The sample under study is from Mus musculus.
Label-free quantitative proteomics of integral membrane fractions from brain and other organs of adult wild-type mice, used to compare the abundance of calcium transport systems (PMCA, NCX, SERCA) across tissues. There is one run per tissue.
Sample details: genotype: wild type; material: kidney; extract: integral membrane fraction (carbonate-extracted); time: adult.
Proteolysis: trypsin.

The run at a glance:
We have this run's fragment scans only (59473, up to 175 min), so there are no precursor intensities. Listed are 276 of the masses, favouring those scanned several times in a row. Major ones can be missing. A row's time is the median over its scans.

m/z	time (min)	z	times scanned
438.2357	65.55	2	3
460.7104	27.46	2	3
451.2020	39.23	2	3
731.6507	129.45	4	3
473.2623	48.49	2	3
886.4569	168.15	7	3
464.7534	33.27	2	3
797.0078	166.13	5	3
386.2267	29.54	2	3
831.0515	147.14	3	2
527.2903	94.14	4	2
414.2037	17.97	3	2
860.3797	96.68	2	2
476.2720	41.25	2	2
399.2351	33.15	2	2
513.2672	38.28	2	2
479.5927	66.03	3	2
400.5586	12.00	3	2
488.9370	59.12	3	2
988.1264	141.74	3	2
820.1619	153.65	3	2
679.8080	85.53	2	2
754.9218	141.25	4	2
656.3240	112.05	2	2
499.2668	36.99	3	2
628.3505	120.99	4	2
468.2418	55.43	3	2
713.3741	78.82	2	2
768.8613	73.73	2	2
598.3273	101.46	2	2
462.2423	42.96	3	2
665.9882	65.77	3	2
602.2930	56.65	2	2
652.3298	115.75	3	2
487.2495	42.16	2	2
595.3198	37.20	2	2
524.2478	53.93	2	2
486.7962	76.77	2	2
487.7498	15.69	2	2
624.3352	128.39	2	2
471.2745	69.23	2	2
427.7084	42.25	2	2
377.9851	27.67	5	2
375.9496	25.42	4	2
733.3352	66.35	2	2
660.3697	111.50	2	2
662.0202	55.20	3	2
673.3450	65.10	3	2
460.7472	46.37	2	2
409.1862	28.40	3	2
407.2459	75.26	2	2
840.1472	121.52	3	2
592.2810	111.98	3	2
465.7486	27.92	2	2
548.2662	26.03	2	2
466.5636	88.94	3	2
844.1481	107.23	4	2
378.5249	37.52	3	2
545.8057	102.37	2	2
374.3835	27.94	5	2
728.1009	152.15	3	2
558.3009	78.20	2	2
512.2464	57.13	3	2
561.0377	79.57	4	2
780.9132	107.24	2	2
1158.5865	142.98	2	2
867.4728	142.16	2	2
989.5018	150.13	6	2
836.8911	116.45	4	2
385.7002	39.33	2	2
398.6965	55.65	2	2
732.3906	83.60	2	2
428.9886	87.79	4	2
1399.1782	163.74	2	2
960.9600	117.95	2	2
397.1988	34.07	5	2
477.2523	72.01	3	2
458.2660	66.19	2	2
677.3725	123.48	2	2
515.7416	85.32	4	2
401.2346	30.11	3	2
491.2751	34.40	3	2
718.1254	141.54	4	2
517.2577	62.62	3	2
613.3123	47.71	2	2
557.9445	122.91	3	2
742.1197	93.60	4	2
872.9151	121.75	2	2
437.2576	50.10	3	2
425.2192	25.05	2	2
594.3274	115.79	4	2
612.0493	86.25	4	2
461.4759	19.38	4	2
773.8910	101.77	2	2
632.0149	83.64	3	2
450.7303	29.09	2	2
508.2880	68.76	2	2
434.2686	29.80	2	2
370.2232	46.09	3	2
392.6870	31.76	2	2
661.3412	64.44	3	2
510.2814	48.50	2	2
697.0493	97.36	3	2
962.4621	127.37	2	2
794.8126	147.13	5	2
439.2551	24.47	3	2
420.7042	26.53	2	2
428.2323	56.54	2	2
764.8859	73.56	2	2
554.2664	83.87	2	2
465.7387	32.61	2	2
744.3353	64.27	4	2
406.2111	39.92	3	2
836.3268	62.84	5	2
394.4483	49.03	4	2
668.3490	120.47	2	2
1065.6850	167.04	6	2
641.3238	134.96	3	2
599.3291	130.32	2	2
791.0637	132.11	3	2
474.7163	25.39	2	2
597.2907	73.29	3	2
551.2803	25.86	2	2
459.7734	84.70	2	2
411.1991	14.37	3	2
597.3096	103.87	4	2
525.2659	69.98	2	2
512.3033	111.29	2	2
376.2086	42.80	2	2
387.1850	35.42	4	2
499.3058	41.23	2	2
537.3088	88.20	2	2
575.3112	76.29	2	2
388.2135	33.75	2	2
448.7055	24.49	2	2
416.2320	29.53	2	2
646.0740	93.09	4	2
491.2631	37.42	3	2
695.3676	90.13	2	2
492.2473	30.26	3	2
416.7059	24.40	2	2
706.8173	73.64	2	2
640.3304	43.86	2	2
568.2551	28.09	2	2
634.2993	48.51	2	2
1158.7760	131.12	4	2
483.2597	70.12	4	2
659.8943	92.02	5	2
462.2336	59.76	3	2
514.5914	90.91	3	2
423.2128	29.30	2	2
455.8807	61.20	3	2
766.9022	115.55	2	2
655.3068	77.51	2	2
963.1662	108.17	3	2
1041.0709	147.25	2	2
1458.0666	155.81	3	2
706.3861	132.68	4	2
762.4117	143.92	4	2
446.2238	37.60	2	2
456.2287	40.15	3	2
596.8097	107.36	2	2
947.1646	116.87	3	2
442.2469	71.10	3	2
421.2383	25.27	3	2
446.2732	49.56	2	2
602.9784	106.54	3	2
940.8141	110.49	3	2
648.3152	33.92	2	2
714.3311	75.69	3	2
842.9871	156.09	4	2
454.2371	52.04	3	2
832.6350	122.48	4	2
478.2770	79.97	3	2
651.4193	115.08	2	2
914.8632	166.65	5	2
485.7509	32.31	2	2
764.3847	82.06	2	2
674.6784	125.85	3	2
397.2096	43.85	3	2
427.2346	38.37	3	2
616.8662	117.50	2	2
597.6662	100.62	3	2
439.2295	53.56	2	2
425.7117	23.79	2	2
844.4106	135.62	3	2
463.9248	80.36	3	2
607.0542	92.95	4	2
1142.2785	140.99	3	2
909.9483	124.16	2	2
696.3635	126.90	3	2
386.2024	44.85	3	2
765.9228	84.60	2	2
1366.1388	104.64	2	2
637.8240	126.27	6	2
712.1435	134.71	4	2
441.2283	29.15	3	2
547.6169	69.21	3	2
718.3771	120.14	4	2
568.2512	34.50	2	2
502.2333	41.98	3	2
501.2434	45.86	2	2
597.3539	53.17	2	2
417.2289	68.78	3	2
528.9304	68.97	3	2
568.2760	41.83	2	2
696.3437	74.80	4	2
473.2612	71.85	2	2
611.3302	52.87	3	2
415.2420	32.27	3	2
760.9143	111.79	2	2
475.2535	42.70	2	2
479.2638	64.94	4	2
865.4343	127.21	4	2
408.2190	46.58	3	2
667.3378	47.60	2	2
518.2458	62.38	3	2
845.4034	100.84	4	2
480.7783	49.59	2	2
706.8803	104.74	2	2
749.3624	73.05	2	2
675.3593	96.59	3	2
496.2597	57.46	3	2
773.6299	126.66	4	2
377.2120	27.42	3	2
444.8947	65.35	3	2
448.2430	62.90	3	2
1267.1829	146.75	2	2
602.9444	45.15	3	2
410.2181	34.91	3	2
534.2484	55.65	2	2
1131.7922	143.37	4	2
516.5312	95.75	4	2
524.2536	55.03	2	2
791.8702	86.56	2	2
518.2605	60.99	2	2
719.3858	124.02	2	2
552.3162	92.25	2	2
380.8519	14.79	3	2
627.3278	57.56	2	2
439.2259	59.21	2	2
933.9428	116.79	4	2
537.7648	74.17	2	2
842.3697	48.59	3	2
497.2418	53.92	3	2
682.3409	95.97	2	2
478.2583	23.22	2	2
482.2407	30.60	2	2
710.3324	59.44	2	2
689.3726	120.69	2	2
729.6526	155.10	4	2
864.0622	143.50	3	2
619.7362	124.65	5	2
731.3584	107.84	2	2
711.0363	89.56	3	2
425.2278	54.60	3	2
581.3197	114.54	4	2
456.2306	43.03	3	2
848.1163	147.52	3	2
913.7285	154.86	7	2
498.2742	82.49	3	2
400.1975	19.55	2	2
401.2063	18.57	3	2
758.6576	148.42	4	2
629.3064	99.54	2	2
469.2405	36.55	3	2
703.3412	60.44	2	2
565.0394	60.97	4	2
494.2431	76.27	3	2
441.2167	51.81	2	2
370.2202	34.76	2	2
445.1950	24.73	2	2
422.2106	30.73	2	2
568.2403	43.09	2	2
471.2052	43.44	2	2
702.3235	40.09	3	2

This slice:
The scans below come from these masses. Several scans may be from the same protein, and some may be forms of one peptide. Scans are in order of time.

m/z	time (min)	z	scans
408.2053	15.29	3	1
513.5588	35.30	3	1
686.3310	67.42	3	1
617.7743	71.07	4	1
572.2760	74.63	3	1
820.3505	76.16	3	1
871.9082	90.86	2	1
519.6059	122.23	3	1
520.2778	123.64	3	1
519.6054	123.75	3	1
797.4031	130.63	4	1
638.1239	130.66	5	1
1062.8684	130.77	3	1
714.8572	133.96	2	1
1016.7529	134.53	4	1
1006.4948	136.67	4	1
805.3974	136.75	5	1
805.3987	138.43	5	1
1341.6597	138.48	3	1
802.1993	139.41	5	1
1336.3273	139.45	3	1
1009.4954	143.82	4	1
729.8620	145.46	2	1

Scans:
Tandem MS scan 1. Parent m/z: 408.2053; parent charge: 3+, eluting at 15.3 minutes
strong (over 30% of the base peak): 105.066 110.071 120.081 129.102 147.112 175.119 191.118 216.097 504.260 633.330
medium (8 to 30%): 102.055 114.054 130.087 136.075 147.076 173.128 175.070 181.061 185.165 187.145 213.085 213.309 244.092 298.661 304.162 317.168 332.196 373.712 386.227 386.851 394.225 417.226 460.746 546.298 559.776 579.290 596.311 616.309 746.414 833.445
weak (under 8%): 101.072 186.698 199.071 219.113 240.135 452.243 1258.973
Identified fragments:
175.119  y1
304.162  y2
546.298  y4
633.330  y5
317.168  y5++
746.414  y6
373.712  y6++
833.445  y7
417.226  y7++
460.746  y8++
504.260  y9++
216.097  b2
616.309  y5-NH3
559.776  y10-NH3++
199.071  b2-NH3
101.072  Q immonium
102.055  E immonium
Best hit: SQSSSISNKER (0.99)
Protein: Aminopeptidase N (Anpep, P97449)

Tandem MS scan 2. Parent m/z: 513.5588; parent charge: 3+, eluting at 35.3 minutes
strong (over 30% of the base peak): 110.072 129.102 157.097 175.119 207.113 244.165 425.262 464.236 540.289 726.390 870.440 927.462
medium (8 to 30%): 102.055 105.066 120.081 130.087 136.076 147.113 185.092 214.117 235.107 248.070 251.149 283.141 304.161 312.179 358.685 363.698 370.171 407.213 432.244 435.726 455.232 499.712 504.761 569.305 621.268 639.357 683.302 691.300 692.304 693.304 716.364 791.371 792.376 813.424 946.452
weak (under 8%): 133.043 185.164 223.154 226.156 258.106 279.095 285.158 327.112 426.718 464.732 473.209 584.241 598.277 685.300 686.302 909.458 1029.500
Identified fragments:
147.113  y1
244.165  y2
432.244  y4
569.305  y5
285.158  y5++
716.364  y6
358.685  y6++
946.452  y8
185.092  b2
129.102  y1-H2O
130.087  y1-NH3
226.156  y2-H2O
464.732  y8-H2O++
1029.500  y9-CH4SO
327.112  b3-H2O
157.097  a2
102.055  E immonium
110.072  H immonium
120.081  F immonium
133.043  C(cam) immonium
Best hit: PSC(cam)TM(ox)TEFHSTPK (0.99)
Protein: Aminopeptidase N (Anpep, P97449)

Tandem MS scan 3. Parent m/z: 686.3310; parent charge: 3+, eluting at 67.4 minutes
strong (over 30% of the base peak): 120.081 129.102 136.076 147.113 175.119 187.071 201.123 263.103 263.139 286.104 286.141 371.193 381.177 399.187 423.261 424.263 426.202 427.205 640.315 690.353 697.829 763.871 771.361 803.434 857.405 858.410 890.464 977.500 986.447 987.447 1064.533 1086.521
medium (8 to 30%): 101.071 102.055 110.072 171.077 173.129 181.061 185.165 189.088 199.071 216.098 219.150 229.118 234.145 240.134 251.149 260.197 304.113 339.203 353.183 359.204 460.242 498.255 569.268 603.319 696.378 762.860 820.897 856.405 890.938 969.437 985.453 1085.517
Identified fragments:
175.119  y1
603.319  y4
690.353  y5
803.434  y6
890.464  y7
977.500  y8
1064.533  y9
640.315  y11++
697.829  y12++
771.361  y13++
820.897  y14++
304.113  b3
199.071  b2-H2O
286.104  b3-H2O
399.187  b4-H2O
498.255  b5-H2O
102.055  a1
189.088  a2
101.071  Q immonium
120.081  F immonium
Best hit: ESSLVFDSQSSSISNK(cam)ER (0.60) / ESSLVFDSQSSSISNKE(cam)R (0.10) / something unlisted (0.30)
Positional isomers that this scan does not fully resolve.
Protein: Aminopeptidase N (Anpep, P97449), if the peptide is right

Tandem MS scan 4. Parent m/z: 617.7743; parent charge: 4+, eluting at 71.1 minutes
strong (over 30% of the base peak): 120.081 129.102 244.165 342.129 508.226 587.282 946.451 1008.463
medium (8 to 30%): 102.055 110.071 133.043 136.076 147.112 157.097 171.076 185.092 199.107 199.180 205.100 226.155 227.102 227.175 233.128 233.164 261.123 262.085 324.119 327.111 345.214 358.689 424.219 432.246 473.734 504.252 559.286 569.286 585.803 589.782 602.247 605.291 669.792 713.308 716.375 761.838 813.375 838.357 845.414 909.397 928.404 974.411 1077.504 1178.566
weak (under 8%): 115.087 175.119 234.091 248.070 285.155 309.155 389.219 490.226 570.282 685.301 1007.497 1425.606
Relative to scan 2, this peptide measures about 929.41 Da heavier. The peaks in common include that scan's y1, y2, y4, y5++, y6, y6++ and y8.
Identified fragments:
147.112  y1
244.165  y2
345.214  y3
432.246  y4
285.155  y5++
716.375  y6
358.689  y6++
845.414  y7
946.451  y8
473.734  y8++
1077.504  y9
1178.566  y10
589.782  y10++
669.792  y11++
1425.606  y12
713.308  y12++
761.838  y13++
508.226  y13+++
605.291  b5
129.102  y1-H2O
226.155  y2-H2O
424.219  b4-H2O
587.282  b5-H2O
813.375  b7-H2O
928.404  b8-H2O
102.055  a1
157.097  int(PS-CO)
185.092  int(PS)
199.107  int(TP)
227.102  int(PE)
233.128  int(PY-CO)
234.091  int(C(cam)T-CO)
248.070  int(SC(cam))
261.123  int(PY)
262.085  int(C(cam)T)
324.119  int(PED-H2O)
342.129  int(PED)
389.219  int(KPY)
602.247  int(PYPED)
110.071  H immonium
120.081  F immonium
133.043  C(cam) immonium
136.076  Y immonium
Best hit: ESKPYPEDPSC(cam)TMTEFHSTPK (0.99)
Protein: Aminopeptidase N (Anpep, P97449)

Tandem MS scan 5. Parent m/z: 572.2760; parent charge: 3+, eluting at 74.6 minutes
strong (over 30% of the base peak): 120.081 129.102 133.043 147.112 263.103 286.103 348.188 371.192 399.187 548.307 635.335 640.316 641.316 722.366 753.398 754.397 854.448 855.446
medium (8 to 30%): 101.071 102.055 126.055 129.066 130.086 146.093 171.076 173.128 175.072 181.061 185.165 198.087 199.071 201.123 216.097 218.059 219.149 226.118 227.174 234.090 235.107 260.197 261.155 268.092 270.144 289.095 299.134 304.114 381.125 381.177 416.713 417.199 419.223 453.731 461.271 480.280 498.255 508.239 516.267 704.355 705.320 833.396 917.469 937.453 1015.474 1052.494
Identified fragments:
147.112  y1
261.155  y2
348.188  y3
461.271  y4
548.307  y5
635.335  y6
722.366  y7
937.453  y9
1052.494  y10
304.114  b3
417.199  b4
516.267  b5
129.102  y1-H2O
130.086  y1-NH3
704.355  y7-H2O
833.396  y8-NH3
416.713  y8-H2O++
199.071  b2-H2O
286.103  b3-H2O
399.187  b4-H2O
498.255  b5-H2O
102.055  a1
173.128  int(SL-CO)
175.072  int(SS)
198.087  int(SQ-H2O)
201.123  int(SL)
216.097  int(SQ)
235.107  int(FD-CO)
263.103  int(FD)
101.071  Q immonium
120.081  F immonium
Best hit: ESSLVFDSQSSSISNK (0.99)
Protein: Aminopeptidase N (Anpep, P97449)
Probable second peptide in the scan: AGC(cam)TLC(cam)GYLK (2+), giving b2 129.066, y2 260.197, b3 289.095, y4 480.280, y5 640.316, y6 753.398, y7 854.448

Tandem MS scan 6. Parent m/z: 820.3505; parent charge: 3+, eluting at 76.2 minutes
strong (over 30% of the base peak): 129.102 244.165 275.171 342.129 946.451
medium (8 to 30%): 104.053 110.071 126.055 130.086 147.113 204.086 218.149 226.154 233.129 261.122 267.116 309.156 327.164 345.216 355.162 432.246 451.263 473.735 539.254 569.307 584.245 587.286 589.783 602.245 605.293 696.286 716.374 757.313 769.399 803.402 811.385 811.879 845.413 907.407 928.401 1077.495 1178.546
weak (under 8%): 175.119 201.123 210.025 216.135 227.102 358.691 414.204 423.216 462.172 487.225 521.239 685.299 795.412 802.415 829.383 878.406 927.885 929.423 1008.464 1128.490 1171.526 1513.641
Compared with scan 4, the neutral mass is about 9.04 Da lighter. Recurring here: scan 4's y6, y6++, y7, y8, y8++, y9, y10 and y10++. Moved by the same mass, divided by the ion's charge: that scan's y13++ to 757.313.
Identified fragments:
147.113  y1
244.165  y2
345.216  y3
432.246  y4
569.307  y5
716.374  y6
358.691  y6++
845.413  y7
423.216  y7++
946.451  y8
473.735  y8++
1077.495  y9
539.254  y9++
1178.546  y10
589.783  y10++
1513.641  y13
757.313  y13++
927.885  y16++
605.293  b5
129.102  y1-H2O
130.086  y1-NH3
226.154  y2-H2O
414.204  y7-H2O++
929.423  y8-NH3
327.164  b3-H2O
587.286  b5-H2O
928.401  b8-H2O
216.135  int(SK)
227.102  int(PE)
233.129  int(PY-CO)
261.122  int(PY)
342.129  int(PED)
602.245  int(PYPED)
104.053  M immonium
110.071  H immonium
Best hit: ESKPYPEDPSC(triox)TMTEFHSTPK (0.85) / something unlisted (0.15)
Protein: Aminopeptidase N (Anpep, P97449)

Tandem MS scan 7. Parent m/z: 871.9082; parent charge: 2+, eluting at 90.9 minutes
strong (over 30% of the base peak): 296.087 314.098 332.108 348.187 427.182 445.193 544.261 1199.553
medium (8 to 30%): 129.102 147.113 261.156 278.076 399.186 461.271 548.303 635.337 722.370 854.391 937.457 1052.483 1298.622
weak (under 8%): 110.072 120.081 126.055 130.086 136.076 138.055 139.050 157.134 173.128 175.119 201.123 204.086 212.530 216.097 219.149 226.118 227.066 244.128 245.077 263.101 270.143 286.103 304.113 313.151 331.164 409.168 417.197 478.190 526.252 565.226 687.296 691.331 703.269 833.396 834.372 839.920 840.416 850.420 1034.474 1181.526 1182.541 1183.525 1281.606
Against scan 5, this peptide measures about 28.00 Da heavier. The peaks in common include scan 5's y2, y3, y4, y5, y6, y7, y9 and y10. Shifted by that mass: that scan's b3 to 332.108, b4 to 445.193, b5 to 544.261.
Identified fragments:
147.113  y1
261.156  y2
348.187  y3
461.271  y4
548.303  y5
635.337  y6
722.370  y7
850.420  y8
937.457  y9
1052.483  y10
1199.553  y11
1298.622  y12
245.077  b2
332.108  b3
445.193  b4
544.261  b5
691.331  b6
129.102  y1-H2O
130.086  y1-NH3
244.128  y2-NH3
331.164  y3-NH3
833.396  y8-NH3
1034.474  y10-H2O
1281.606  y12-NH3
227.066  b2-H2O
314.098  b3-H2O
427.182  b4-H2O
526.252  b5-H2O
304.113  a3
417.197  a4
173.128  int(SL-CO)
201.123  int(SL)
216.097  int(SQ)
263.101  int(FD)
478.190  int(FDSQ)
120.081  F immonium
Best hit: (fo)-ESSLVFDSQSSSISNK (0.90)
Protein: Aminopeptidase N (Anpep, P97449)

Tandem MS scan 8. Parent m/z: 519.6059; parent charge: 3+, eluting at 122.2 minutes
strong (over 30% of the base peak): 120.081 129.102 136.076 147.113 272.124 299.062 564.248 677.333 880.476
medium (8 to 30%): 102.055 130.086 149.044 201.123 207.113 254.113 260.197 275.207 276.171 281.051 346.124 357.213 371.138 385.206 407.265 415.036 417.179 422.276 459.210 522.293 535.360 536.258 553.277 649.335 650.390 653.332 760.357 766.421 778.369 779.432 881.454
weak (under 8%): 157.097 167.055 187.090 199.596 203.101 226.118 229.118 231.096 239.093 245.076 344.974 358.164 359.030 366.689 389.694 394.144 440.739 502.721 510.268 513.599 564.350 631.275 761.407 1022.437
Identified fragments:
147.113  y1
275.207  y2
422.276  y3
535.360  y4
650.390  y5
779.432  y6
880.476  y7
440.739  y7++
417.179  b4
564.248  b5
677.333  b6
1022.437  b9
129.102  y1-H2O
130.086  y1-NH3
649.335  a6
513.599  prec-H2O+++
201.123  int(DL-CO)
203.101  int(TE-CO)
229.118  int(DL)
231.096  int(TE)
245.076  int(ED)
276.171  int(FK)
346.124  int(TED)
459.210  int(LTED)
102.055  E immonium
120.081  F immonium
Best hit: M(ox)LS(-h2o)SFLTEDLFKK (0.40) / M(ox)LSS(-h2o)FLTEDLFKK (0.40) / something unlisted (0.20)
Positional isomers that this scan does not fully resolve.
Protein: Aminopeptidase N (Anpep, P97449), if the peptide is right

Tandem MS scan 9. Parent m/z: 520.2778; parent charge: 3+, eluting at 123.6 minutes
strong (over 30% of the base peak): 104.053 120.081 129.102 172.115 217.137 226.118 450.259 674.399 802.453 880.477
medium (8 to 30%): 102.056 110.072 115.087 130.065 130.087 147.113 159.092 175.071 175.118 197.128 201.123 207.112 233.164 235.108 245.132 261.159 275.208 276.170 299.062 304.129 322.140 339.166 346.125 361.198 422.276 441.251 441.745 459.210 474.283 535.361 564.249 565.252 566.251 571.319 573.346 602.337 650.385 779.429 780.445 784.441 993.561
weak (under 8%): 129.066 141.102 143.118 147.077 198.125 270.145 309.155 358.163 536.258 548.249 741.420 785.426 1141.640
Identified fragments:
147.113  y1
275.208  y2
422.276  y3
535.361  y4
650.385  y5
779.429  y6
880.477  y7
993.561  y8
245.132  b2
129.102  y1-H2O
130.087  y1-NH3
548.249  b5-H2O
217.137  a2
304.129  int(SSF-H2O)
322.140  int(SSF)
346.125  int(TED)
358.163  int(EDL)
459.210  int(LTED)
102.056  E immonium
104.053  M immonium
120.081  F immonium
Best hit: MLSSFLTEDLFKK (0.99)
Protein: Aminopeptidase N (Anpep, P97449)

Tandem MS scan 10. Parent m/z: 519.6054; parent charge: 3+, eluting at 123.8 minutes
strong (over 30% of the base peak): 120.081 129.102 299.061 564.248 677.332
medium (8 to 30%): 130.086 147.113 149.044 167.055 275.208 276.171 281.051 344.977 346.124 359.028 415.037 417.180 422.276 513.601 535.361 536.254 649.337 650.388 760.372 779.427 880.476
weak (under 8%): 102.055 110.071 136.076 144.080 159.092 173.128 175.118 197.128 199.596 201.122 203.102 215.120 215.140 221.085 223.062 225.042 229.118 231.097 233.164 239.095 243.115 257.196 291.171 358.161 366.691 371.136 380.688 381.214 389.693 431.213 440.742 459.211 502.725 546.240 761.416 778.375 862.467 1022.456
Identified fragments:
147.113  y1
275.208  y2
422.276  y3
535.361  y4
650.388  y5
779.427  y6
880.476  y7
440.742  y7++
417.180  b4
564.248  b5
677.332  b6
778.375  b7
1022.456  b9
129.102  y1-H2O
130.086  y1-NH3
257.196  y2-H2O
761.416  y6-H2O
381.214  y6-H2O++
862.467  y7-H2O
197.128  b2-CH4SO
243.115  b2-H2O
546.240  b5-H2O
760.372  b7-H2O
536.254  a5
649.337  a6
513.601  prec-H2O+++
201.122  int(DL-CO)
203.102  int(TE-CO)
215.140  int(LT)
229.118  int(DL)
231.097  int(TE)
276.171  int(FK)
346.124  int(TED)
358.161  int(EDL)
459.211  int(LTED)
102.055  E immonium
120.081  F immonium
Best hit: M(ox)LS(-h2o)SFLTEDLFKK (0.40) / M(ox)LSS(-h2o)FLTEDLFKK (0.35) / something unlisted (0.25)
Positional isomers that this scan does not fully resolve.
Protein: Aminopeptidase N (Anpep, P97449), if the peptide is right

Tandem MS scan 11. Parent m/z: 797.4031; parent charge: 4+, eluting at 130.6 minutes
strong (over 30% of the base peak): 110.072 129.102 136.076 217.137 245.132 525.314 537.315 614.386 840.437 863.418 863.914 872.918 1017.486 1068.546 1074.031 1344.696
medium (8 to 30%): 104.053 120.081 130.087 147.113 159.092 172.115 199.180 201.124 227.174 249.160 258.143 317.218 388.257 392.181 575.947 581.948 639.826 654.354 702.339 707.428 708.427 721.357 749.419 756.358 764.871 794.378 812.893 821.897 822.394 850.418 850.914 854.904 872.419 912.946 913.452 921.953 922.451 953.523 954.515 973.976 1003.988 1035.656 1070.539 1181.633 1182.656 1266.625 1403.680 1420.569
Identified fragments:
147.113  y1
388.257  y3
525.314  y4
654.354  y5
840.437  y6
953.523  y7
1068.546  y8
1181.633  y9
1344.696  y10
749.419  b7
639.826  b11++
721.357  b12++
764.871  b13++
821.897  b14++
872.419  b15++
581.948  b15+++
921.953  b16++
129.102  y1-H2O
130.087  y1-NH3
258.143  y2-NH3
756.358  b13-NH3++
812.893  b14-H2O++
863.418  b15-H2O++
863.914  b15-NH3++
912.946  b16-H2O++
201.124  int(LS)
392.181  int(YLD)
110.072  H immonium
136.076  Y immonium
159.092  W immonium
822.394  b14++ 13C
872.918  b15++ 13C
913.452  b16-H2O++ 13C
922.451  b16++ 13C
Best hit: KGLSSYLHTYQYSNTVYLDLWEHLQK (0.99)
Protein: Aminopeptidase N (Anpep, P97449)

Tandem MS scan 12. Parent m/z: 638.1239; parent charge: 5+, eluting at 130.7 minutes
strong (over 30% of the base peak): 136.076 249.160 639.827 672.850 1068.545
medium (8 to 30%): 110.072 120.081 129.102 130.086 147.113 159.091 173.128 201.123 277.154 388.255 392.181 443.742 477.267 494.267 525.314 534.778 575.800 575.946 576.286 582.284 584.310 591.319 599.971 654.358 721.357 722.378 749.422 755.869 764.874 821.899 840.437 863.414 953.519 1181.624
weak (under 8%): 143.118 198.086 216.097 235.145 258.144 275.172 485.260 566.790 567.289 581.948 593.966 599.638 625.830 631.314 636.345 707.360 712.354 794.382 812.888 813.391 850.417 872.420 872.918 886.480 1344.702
Same neutral mass as scan 11, in a different charge state and at about the same time. The peaks in common include scan 11's y3, y4, y5, y6, y7, y8, y9 and y10.
Identified fragments:
147.113  y1
275.172  y2
388.255  y3
525.314  y4
654.358  y5
840.437  y6
953.519  y7
477.267  y7++
1068.545  y8
534.778  y8++
1181.624  y9
591.319  y9++
1344.702  y10
672.850  y10++
722.378  y11++
813.391  y19+++
749.422  b7
886.480  b8
443.742  b8++
494.267  b9++
575.800  b10++
639.827  b11++
721.357  b12++
764.874  b13++
821.899  b14++
872.420  b15++
581.948  b15+++
129.102  y1-H2O
130.086  y1-NH3
258.144  y2-NH3
485.260  b9-H2O++
566.790  b10-H2O++
567.289  b10-NH3++
631.314  b11-NH3++
712.354  b12-H2O++
755.869  b13-H2O++
812.888  b14-H2O++
863.414  b15-H2O++
173.128  int(LS-CO)
198.086  int(NT-H2O)
201.123  int(LS)
216.097  int(NT)
249.160  int(YL-CO)
277.154  int(YL)
392.181  int(YLD)
110.072  H immonium
136.076  Y immonium
159.091  W immonium
582.284  b15+++ 13C
872.918  b15++ 13C
Best hit: KGLSSYLHTYQYSNTVYLDLWEHLQK (0.99)
Protein: Aminopeptidase N (Anpep, P97449)

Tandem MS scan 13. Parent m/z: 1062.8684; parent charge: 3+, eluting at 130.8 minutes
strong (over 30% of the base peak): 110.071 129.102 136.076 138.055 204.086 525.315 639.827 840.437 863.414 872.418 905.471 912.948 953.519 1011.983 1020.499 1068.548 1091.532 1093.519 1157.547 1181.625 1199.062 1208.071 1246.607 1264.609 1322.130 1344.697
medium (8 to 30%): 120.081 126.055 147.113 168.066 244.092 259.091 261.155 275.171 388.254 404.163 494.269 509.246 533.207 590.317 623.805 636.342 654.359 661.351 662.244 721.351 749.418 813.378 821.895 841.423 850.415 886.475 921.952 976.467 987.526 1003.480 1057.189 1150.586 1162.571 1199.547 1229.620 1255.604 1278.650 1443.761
The same neutral mass as scan 11, at another charge and at about the same time. Shared peaks include scan 11's y3, y4, y5, y6, y7, y8, y9 and y10.
Identified fragments:
147.113  y1
275.171  y2
388.254  y3
525.315  y4
654.359  y5
840.437  y6
953.519  y7
1068.548  y8
1181.625  y9
1344.697  y10
1443.761  y11
636.342  b6
749.418  b7
886.475  b8
987.526  b9
494.269  b9++
1150.586  b10
1278.650  b11
639.827  b11++
721.351  b12++
821.895  b14++
872.418  b15++
921.952  b16++
1003.480  b17++
129.102  y1-H2O
1091.532  y17-H2O++
813.378  b14-NH3++
863.414  b15-H2O++
912.948  b16-H2O++
1057.189  prec-NH3+++
110.071  H immonium
136.076  Y immonium
Best hit: KGLSSYLHTYQYSNTVYLDLWEHLQK (0.99)
Protein: Aminopeptidase N (Anpep, P97449)
Probable second peptide in the scan: GGELPLRPDFFGPSQEHSAYQTIDSSSDAAADPFASLENK (4+), giving b3 244.092, y2 261.155, y5 590.317, y6 661.351, y8 905.471, y9 1020.499, y11 1162.571

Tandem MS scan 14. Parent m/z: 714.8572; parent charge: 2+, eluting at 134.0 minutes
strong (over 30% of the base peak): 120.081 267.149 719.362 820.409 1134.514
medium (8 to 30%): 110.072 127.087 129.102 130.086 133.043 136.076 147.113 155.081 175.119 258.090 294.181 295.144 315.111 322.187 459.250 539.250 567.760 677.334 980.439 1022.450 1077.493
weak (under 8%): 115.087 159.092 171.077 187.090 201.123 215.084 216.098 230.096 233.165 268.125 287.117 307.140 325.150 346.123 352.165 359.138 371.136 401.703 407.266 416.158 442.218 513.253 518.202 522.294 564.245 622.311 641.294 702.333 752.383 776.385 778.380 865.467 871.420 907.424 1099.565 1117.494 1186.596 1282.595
Identified fragments:
147.113  y1
294.181  y2
407.266  y3
522.294  y4
752.383  y6
865.467  y7
1099.565  y9
564.245  b5
677.334  b6
778.380  b7
907.424  b8
1022.450  b9
1282.595  b11
129.102  y1-H2O
130.086  y1-NH3
346.123  int(TED)
120.081  F immonium
Best hit: M(ox)LS(-h2o)SFLTEDLFK (0.55) / something unlisted (0.45)
Protein: Aminopeptidase N (Anpep, P97449), if the peptide is right

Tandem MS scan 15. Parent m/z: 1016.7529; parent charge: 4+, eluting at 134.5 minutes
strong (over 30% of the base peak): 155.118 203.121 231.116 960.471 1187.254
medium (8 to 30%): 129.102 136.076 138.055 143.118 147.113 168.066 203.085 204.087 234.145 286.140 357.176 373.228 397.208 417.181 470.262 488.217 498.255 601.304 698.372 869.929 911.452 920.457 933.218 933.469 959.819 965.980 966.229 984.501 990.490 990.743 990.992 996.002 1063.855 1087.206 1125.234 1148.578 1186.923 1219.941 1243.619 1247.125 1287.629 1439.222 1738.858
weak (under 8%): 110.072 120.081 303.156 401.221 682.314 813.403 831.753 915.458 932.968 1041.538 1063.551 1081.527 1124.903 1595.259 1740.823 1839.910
Identified fragments: none
Best hit: no reliable match

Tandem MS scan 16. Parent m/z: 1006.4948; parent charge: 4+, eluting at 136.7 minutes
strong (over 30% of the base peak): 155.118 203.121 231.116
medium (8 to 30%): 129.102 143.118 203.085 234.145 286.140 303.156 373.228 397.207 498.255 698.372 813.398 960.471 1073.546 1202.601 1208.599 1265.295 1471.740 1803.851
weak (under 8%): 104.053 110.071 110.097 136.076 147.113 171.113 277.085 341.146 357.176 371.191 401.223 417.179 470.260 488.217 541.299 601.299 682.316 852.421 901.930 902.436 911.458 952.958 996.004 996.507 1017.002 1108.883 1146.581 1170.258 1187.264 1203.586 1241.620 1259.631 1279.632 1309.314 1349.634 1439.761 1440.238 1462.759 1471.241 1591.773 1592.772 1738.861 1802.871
Identified fragments:
147.113  y1
234.145  y2
397.207  y3
498.255  y4
698.372  y6
813.398  y7
960.471  y8
1073.546  y9
1202.601  y10
1349.634  y11
1802.871  y15
901.930  y15++
1471.241  y26++
231.116  b2
401.223  b4
129.102  y1-H2O
1738.861  y15-CH4SO
1208.599  b24-NH3++
203.121  a2
373.228  a4
143.118  int(AV-CO)
171.113  int(AV)
203.085  int(MA)
277.085  int(M(ox)E)
286.140  int(AVD)
341.146  int(PDQ)
357.176  int(DQI)
371.191  int(DALA)
417.179  int(MAVD)
104.053  M immonium
110.071  H immonium
136.076  Y immonium
902.436  y15++ 13C
Best hit: VMAVDALASSHPLSSPADEIKTPDQIM(ox)ELFDSITYSK (0.90)
Protein: Aminopeptidase N (Anpep, P97449)

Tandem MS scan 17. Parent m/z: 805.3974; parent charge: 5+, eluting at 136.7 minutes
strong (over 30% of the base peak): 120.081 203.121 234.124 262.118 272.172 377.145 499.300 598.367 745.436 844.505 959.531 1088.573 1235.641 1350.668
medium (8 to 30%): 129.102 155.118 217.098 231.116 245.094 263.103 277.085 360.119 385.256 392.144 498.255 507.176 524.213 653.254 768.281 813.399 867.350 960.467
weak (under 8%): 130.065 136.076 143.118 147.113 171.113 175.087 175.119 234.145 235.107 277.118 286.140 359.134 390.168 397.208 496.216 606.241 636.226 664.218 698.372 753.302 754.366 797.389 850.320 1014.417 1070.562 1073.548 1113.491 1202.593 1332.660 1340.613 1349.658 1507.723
Same neutral mass as scan 16, at another charge and at about the same time. Shared peaks include that scan's y2, y3, y4, y6, y7, y8, y9 and y10.
Identified fragments:
147.113  y1
234.145  y2
397.208  y3
498.255  y4
698.372  y6
813.399  y7
960.467  y8
1073.548  y9
1202.593  y10
231.116  b2
129.102  y1-H2O
203.121  a2
120.081  F immonium
136.076  Y immonium
Best hit: VMAVDALASSHPLSSPADEIKTPDQIM(ox)ELFDSITYSK (0.90)
Protein: Aminopeptidase N (Anpep, P97449)
Probable second peptide in the scan: NFDFEDVFVNIPR (2+), giving y1 175.119, b2 262.118, y2 272.172, b3 377.145, y3 385.256, y4 499.300, b4 524.213, y5 598.367, b5 653.254, y6 745.436, b6 768.281, y7 844.505, b7 867.350, y8 959.531, b8 1014.417, y9 1088.573, b9 1113.491, y10 1235.641, b11 1340.613, y11 1350.668

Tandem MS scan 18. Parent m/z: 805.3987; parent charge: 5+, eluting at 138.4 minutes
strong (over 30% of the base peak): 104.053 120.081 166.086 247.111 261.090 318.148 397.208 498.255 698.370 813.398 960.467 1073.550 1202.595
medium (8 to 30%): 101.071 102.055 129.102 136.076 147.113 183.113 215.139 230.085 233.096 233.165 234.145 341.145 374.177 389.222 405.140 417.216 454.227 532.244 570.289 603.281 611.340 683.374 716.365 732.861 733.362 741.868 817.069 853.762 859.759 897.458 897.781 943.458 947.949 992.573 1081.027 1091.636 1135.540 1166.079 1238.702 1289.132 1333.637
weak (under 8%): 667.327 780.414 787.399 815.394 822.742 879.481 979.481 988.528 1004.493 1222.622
Same precursor as scan 17, but 2 min later. A modification may sit on another residue here, which would move the fragments between the two sites. Recurring here: that scan's y2, y3, y4, y6, y7, y8, y9 and y10.
Identified fragments:
147.113  y1
234.145  y2
397.208  y3
498.255  y4
611.340  y5
698.370  y6
813.398  y7
960.467  y8
1073.550  y9
1202.595  y10
1333.637  y11
667.327  y11++
815.394  y21+++
247.111  b2
318.148  b3
417.216  b4
532.244  b5
603.281  b6
716.365  b7
787.399  b8
741.868  b15++
947.949  b19++
1004.493  b20++
817.069  b24+++
1289.132  b25++
859.759  b25+++
897.458  b26+++
129.102  y1-H2O
183.113  b2-CH4SO
732.861  b15-H2O++
389.222  a4
215.139  int(IT)
233.096  int(ME-CO)
261.090  int(ME)
341.145  int(PDQ)
374.177  int(IME)
454.227  int(PDQI)
101.071  Q immonium
102.055  E immonium
104.053  M immonium
120.081  F immonium
136.076  Y immonium
733.362  b15-H2O++ 13C
Best hit: VM(ox)AVDALASSHPLSSPADEIKTPDQIMELFDSITYSK (0.99)
Protein: Aminopeptidase N (Anpep, P97449)

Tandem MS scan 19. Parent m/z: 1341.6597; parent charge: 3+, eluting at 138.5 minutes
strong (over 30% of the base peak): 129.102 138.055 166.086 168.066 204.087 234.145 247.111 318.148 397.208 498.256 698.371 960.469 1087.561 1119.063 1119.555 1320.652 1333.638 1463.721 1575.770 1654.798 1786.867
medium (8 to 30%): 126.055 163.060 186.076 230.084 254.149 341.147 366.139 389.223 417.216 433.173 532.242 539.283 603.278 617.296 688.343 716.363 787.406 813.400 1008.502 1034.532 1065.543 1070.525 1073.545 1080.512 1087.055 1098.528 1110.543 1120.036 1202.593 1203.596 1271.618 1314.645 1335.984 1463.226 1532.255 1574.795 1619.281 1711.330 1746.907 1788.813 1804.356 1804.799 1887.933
The same neutral mass as scan 18, in a different charge state and at about the same time. Shared peaks include scan 18's y3, y4, y6, y7, y8, y9, y10 and y11.
Identified fragments:
234.145  y2
397.208  y3
498.256  y4
698.371  y6
813.400  y7
960.469  y8
1073.545  y9
1202.593  y10
1333.638  y11
1574.795  y13
1786.867  y15
1008.502  y17++
1314.645  y23++
1463.226  y26++
247.111  b2
318.148  b3
417.216  b4
532.242  b5
603.278  b6
716.363  b7
787.406  b8
1098.528  b11
1119.063  b22++
1532.255  b29++
129.102  y1-H2O
254.149  b3-CH4SO
539.283  b6-CH4SO
1034.532  b11-CH4SO
1080.512  b11-H2O
1110.543  b22-NH3++
1654.798  b31-NH3++
389.223  a4
1070.525  a11
1335.984  prec-NH3+++
341.147  int(PDQ)
433.173  int(M(ox)AVD)
1119.555  b22++ 13C
1203.596  y10 13C
1463.721  y26++ 13C
Best hit: VM(ox)AVDALASSHPLSSPADEIKTPDQIMELFDSITYSK (0.99)
Protein: Aminopeptidase N (Anpep, P97449)

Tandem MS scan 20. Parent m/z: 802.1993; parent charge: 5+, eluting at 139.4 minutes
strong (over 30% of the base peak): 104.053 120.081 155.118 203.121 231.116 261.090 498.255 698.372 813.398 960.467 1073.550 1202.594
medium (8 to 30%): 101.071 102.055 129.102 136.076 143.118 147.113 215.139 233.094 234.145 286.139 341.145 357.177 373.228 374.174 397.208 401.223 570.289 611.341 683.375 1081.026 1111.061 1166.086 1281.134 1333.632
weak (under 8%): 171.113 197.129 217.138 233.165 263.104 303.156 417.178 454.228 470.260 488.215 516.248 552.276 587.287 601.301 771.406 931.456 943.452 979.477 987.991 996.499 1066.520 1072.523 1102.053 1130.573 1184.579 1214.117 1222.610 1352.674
Compared with scan 16, this peptide measures about 15.99 Da lighter. The peaks in common include scan 16's y2, y3, y4, y6, y7, y8, y9 and y10. Shifted by that mass: scan 16's y11 to 1333.632.
Identified fragments:
147.113  y1
234.145  y2
397.208  y3
498.255  y4
611.341  y5
698.372  y6
813.398  y7
960.467  y8
1073.550  y9
1202.594  y10
1333.632  y11
231.116  b2
401.223  b4
516.248  b5
587.287  b6
771.406  b8
996.499  b20++
1111.061  b22++
1281.134  b25++
129.102  y1-H2O
1184.579  y10-H2O
1102.053  b22-H2O++
203.121  a2
373.228  a4
143.118  int(AV-CO)
171.113  int(AV)
197.129  int(IT-H2O)
215.139  int(IT)
233.094  int(ME-CO)
261.090  int(ME)
263.104  int(FD)
286.139  int(AVD)
341.145  int(PDQ)
357.177  int(DQI)
374.174  int(IME)
417.178  int(MAVD)
454.228  int(PDQI)
488.215  int(DQIM)
101.071  Q immonium
102.055  E immonium
104.053  M immonium
120.081  F immonium
136.076  Y immonium
Best hit: VMAVDALASSHPLSSPADEIKTPDQIMELFDSITYSK (0.99)
Protein: Aminopeptidase N (Anpep, P97449)

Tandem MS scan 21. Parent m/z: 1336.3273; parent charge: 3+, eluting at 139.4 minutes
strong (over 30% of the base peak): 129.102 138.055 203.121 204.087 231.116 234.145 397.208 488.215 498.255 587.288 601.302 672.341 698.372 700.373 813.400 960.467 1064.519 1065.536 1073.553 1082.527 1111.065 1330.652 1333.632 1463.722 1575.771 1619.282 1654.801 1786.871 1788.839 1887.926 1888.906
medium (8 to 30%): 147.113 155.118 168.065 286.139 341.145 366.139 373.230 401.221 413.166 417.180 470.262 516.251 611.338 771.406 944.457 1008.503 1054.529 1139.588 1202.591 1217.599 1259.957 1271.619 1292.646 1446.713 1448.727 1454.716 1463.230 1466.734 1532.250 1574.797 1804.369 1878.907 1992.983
The same neutral mass as scan 20, at another charge and at about the same time. Shared peaks include that scan's y4, y5, y6, y7, y8, y9, y10 and y11.
Identified fragments:
147.113  y1
234.145  y2
397.208  y3
498.255  y4
611.338  y5
698.372  y6
813.400  y7
960.467  y8
1073.553  y9
1202.591  y10
1333.632  y11
1446.713  y12
1574.797  y13
1786.871  y15
1887.926  y16
944.457  y16++
1008.503  y17++
1463.230  y26++
1888.906  y35++
231.116  b2
401.221  b4
516.251  b5
587.288  b6
700.373  b7
771.406  b8
1082.527  b11
1292.646  b13
1466.734  b15
1878.907  b19
1111.065  b22++
129.102  y1-H2O
1454.716  y26-NH3++
1064.519  b11-H2O
1448.727  b15-H2O
203.121  a2
1054.529  a11
1330.652  prec-NH3+++
286.139  int(AVD)
341.145  int(PDQ)
413.166  int(PADE)
417.180  int(MAVD)
488.215  int(DQIM)
Best hit: VMAVDALASSHPLSSPADEIKTPDQIMELFDSITYSK (0.99)
Protein: Aminopeptidase N (Anpep, P97449)

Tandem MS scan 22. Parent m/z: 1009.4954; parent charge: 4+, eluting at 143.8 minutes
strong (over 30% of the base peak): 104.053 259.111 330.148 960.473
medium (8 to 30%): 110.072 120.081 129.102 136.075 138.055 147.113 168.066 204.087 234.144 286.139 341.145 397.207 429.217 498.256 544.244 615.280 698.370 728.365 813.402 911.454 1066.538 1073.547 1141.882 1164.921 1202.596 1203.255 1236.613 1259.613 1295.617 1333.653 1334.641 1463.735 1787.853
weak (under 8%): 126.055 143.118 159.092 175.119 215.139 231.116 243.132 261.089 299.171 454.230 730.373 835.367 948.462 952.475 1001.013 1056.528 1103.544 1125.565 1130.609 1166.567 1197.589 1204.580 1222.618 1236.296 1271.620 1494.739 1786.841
Against scan 20, the neutral mass is about 27.99 Da heavier. Shared peaks include that scan's y3, y4, y6, y7, y8, y9, y10 and y11. Moved by the same mass: that scan's b2 to 259.111, b4 to 429.217, b5 to 544.244, b6 to 615.280.
Identified fragments:
147.113  y1
234.144  y2
397.207  y3
498.256  y4
698.370  y6
813.402  y7
960.473  y8
1073.547  y9
1202.596  y10
1333.653  y11
1786.841  y15
1222.618  y21++
1259.613  y35+++
259.111  b2
330.148  b3
429.217  b4
544.244  b5
615.280  b6
728.365  b7
1494.739  b15
129.102  y1-H2O
1056.528  y9-NH3
231.116  a2
215.139  int(IT)
243.132  int(EI)
261.089  int(ME)
286.139  int(AVD)
341.145  int(PDQ)
454.230  int(PDQI)
104.053  M immonium
110.072  H immonium
120.081  F immonium
136.075  Y immonium
1787.853  y15 13C
Best hit: (fo)-VMAVDALASSHPLSSPADEIKTPDQIMELFDSITYSK (0.90)
Protein: Aminopeptidase N (Anpep, P97449)

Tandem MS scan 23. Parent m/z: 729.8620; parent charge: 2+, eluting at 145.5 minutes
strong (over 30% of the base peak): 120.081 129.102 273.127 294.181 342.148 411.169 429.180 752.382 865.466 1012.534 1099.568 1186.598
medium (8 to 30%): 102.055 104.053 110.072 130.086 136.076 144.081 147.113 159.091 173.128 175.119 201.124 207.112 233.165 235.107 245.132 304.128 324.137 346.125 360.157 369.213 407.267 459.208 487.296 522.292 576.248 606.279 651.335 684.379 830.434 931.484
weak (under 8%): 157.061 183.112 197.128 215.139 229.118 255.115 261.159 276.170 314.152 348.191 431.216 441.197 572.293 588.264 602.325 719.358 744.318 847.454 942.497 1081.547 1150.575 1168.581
Identified fragments:
147.113  y1
294.181  y2
407.267  y3
522.292  y4
651.335  y5
752.382  y6
865.466  y7
1012.534  y8
1099.568  y9
1186.598  y10
273.127  b2
360.157  b3
129.102  y1-H2O
130.086  y1-NH3
276.170  y2-H2O
847.454  y7-H2O
1081.547  y9-H2O
1168.581  y10-H2O
255.115  b2-H2O
342.148  b3-H2O
429.180  b4-H2O
576.248  b5-H2O
245.132  a2
173.128  int(LS-CO)
183.112  int(LS-H2O)
197.128  int(LT-H2O)
201.124  int(LS)
207.112  int(SF-CO)
215.139  int(LT)
229.118  int(DL)
233.165  int(FL-CO)
235.107  int(SF)
261.159  int(FL)
346.125  int(TED)
348.191  int(SFL)
459.208  int(LTED)
102.055  E immonium
104.053  M immonium
120.081  F immonium
Best hit: (fo)-MLSSFLTEDLFK (0.85) / something unlisted (0.15)
Protein: Aminopeptidase N (Anpep, P97449)

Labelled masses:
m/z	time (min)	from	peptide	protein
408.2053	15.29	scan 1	SQSSSISNKER	Anpep
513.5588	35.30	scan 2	PSC(cam)TM(ox)TEFHSTPK	Anpep
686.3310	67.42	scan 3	ESSLVFDSQSSSISNK(cam)ER (uncertain)	Anpep, if the peptide is right
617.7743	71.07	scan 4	ESKPYPEDPSC(cam)TMTEFHSTPK	Anpep
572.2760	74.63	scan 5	ESSLVFDSQSSSISNK	Anpep
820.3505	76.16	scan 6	ESKPYPEDPSC(triox)TMTEFHSTPK	Anpep
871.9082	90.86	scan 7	(fo)-ESSLVFDSQSSSISNK	Anpep
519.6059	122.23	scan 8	M(ox)LS(-h2o)SFLTEDLFKK (only a guess)	Anpep, if the peptide is right
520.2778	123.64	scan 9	MLSSFLTEDLFKK	Anpep
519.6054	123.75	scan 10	M(ox)LS(-h2o)SFLTEDLFKK (only a guess)	Anpep, if the peptide is right
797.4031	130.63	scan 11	KGLSSYLHTYQYSNTVYLDLWEHLQK	Anpep
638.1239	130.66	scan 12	KGLSSYLHTYQYSNTVYLDLWEHLQK	Anpep
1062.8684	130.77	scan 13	KGLSSYLHTYQYSNTVYLDLWEHLQK	Anpep
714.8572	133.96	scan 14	M(ox)LS(-h2o)SFLTEDLFK (uncertain)	Anpep, if the peptide is right
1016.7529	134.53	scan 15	not assigned	-
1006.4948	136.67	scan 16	VMAVDALASSHPLSSPADEIKTPDQIM(ox)ELFDSITYSK	Anpep
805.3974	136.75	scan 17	VMAVDALASSHPLSSPADEIKTPDQIM(ox)ELFDSITYSK	Anpep
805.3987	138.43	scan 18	VM(ox)AVDALASSHPLSSPADEIKTPDQIMELFDSITYSK	Anpep
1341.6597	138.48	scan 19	VM(ox)AVDALASSHPLSSPADEIKTPDQIMELFDSITYSK	Anpep
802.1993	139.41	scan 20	VMAVDALASSHPLSSPADEIKTPDQIMELFDSITYSK	Anpep
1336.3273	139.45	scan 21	VMAVDALASSHPLSSPADEIKTPDQIMELFDSITYSK	Anpep
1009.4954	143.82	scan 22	(fo)-VMAVDALASSHPLSSPADEIKTPDQIMELFDSITYSK	Anpep
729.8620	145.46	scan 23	(fo)-MLSSFLTEDLFK	Anpep

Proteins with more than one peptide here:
- Scans 1, 2, 4, 5, 6, 7, 9, 11, 12, 13, 16, 17, 18, 19, 20, 21, 22 and 23: 8 peptides of Aminopeptidase N (Anpep, P97449). These scans cover residues 253-273, 363-380, 442-478 and 485-522 of its 966 residues. Scans 3, 8, 10 and 14 may belong here too.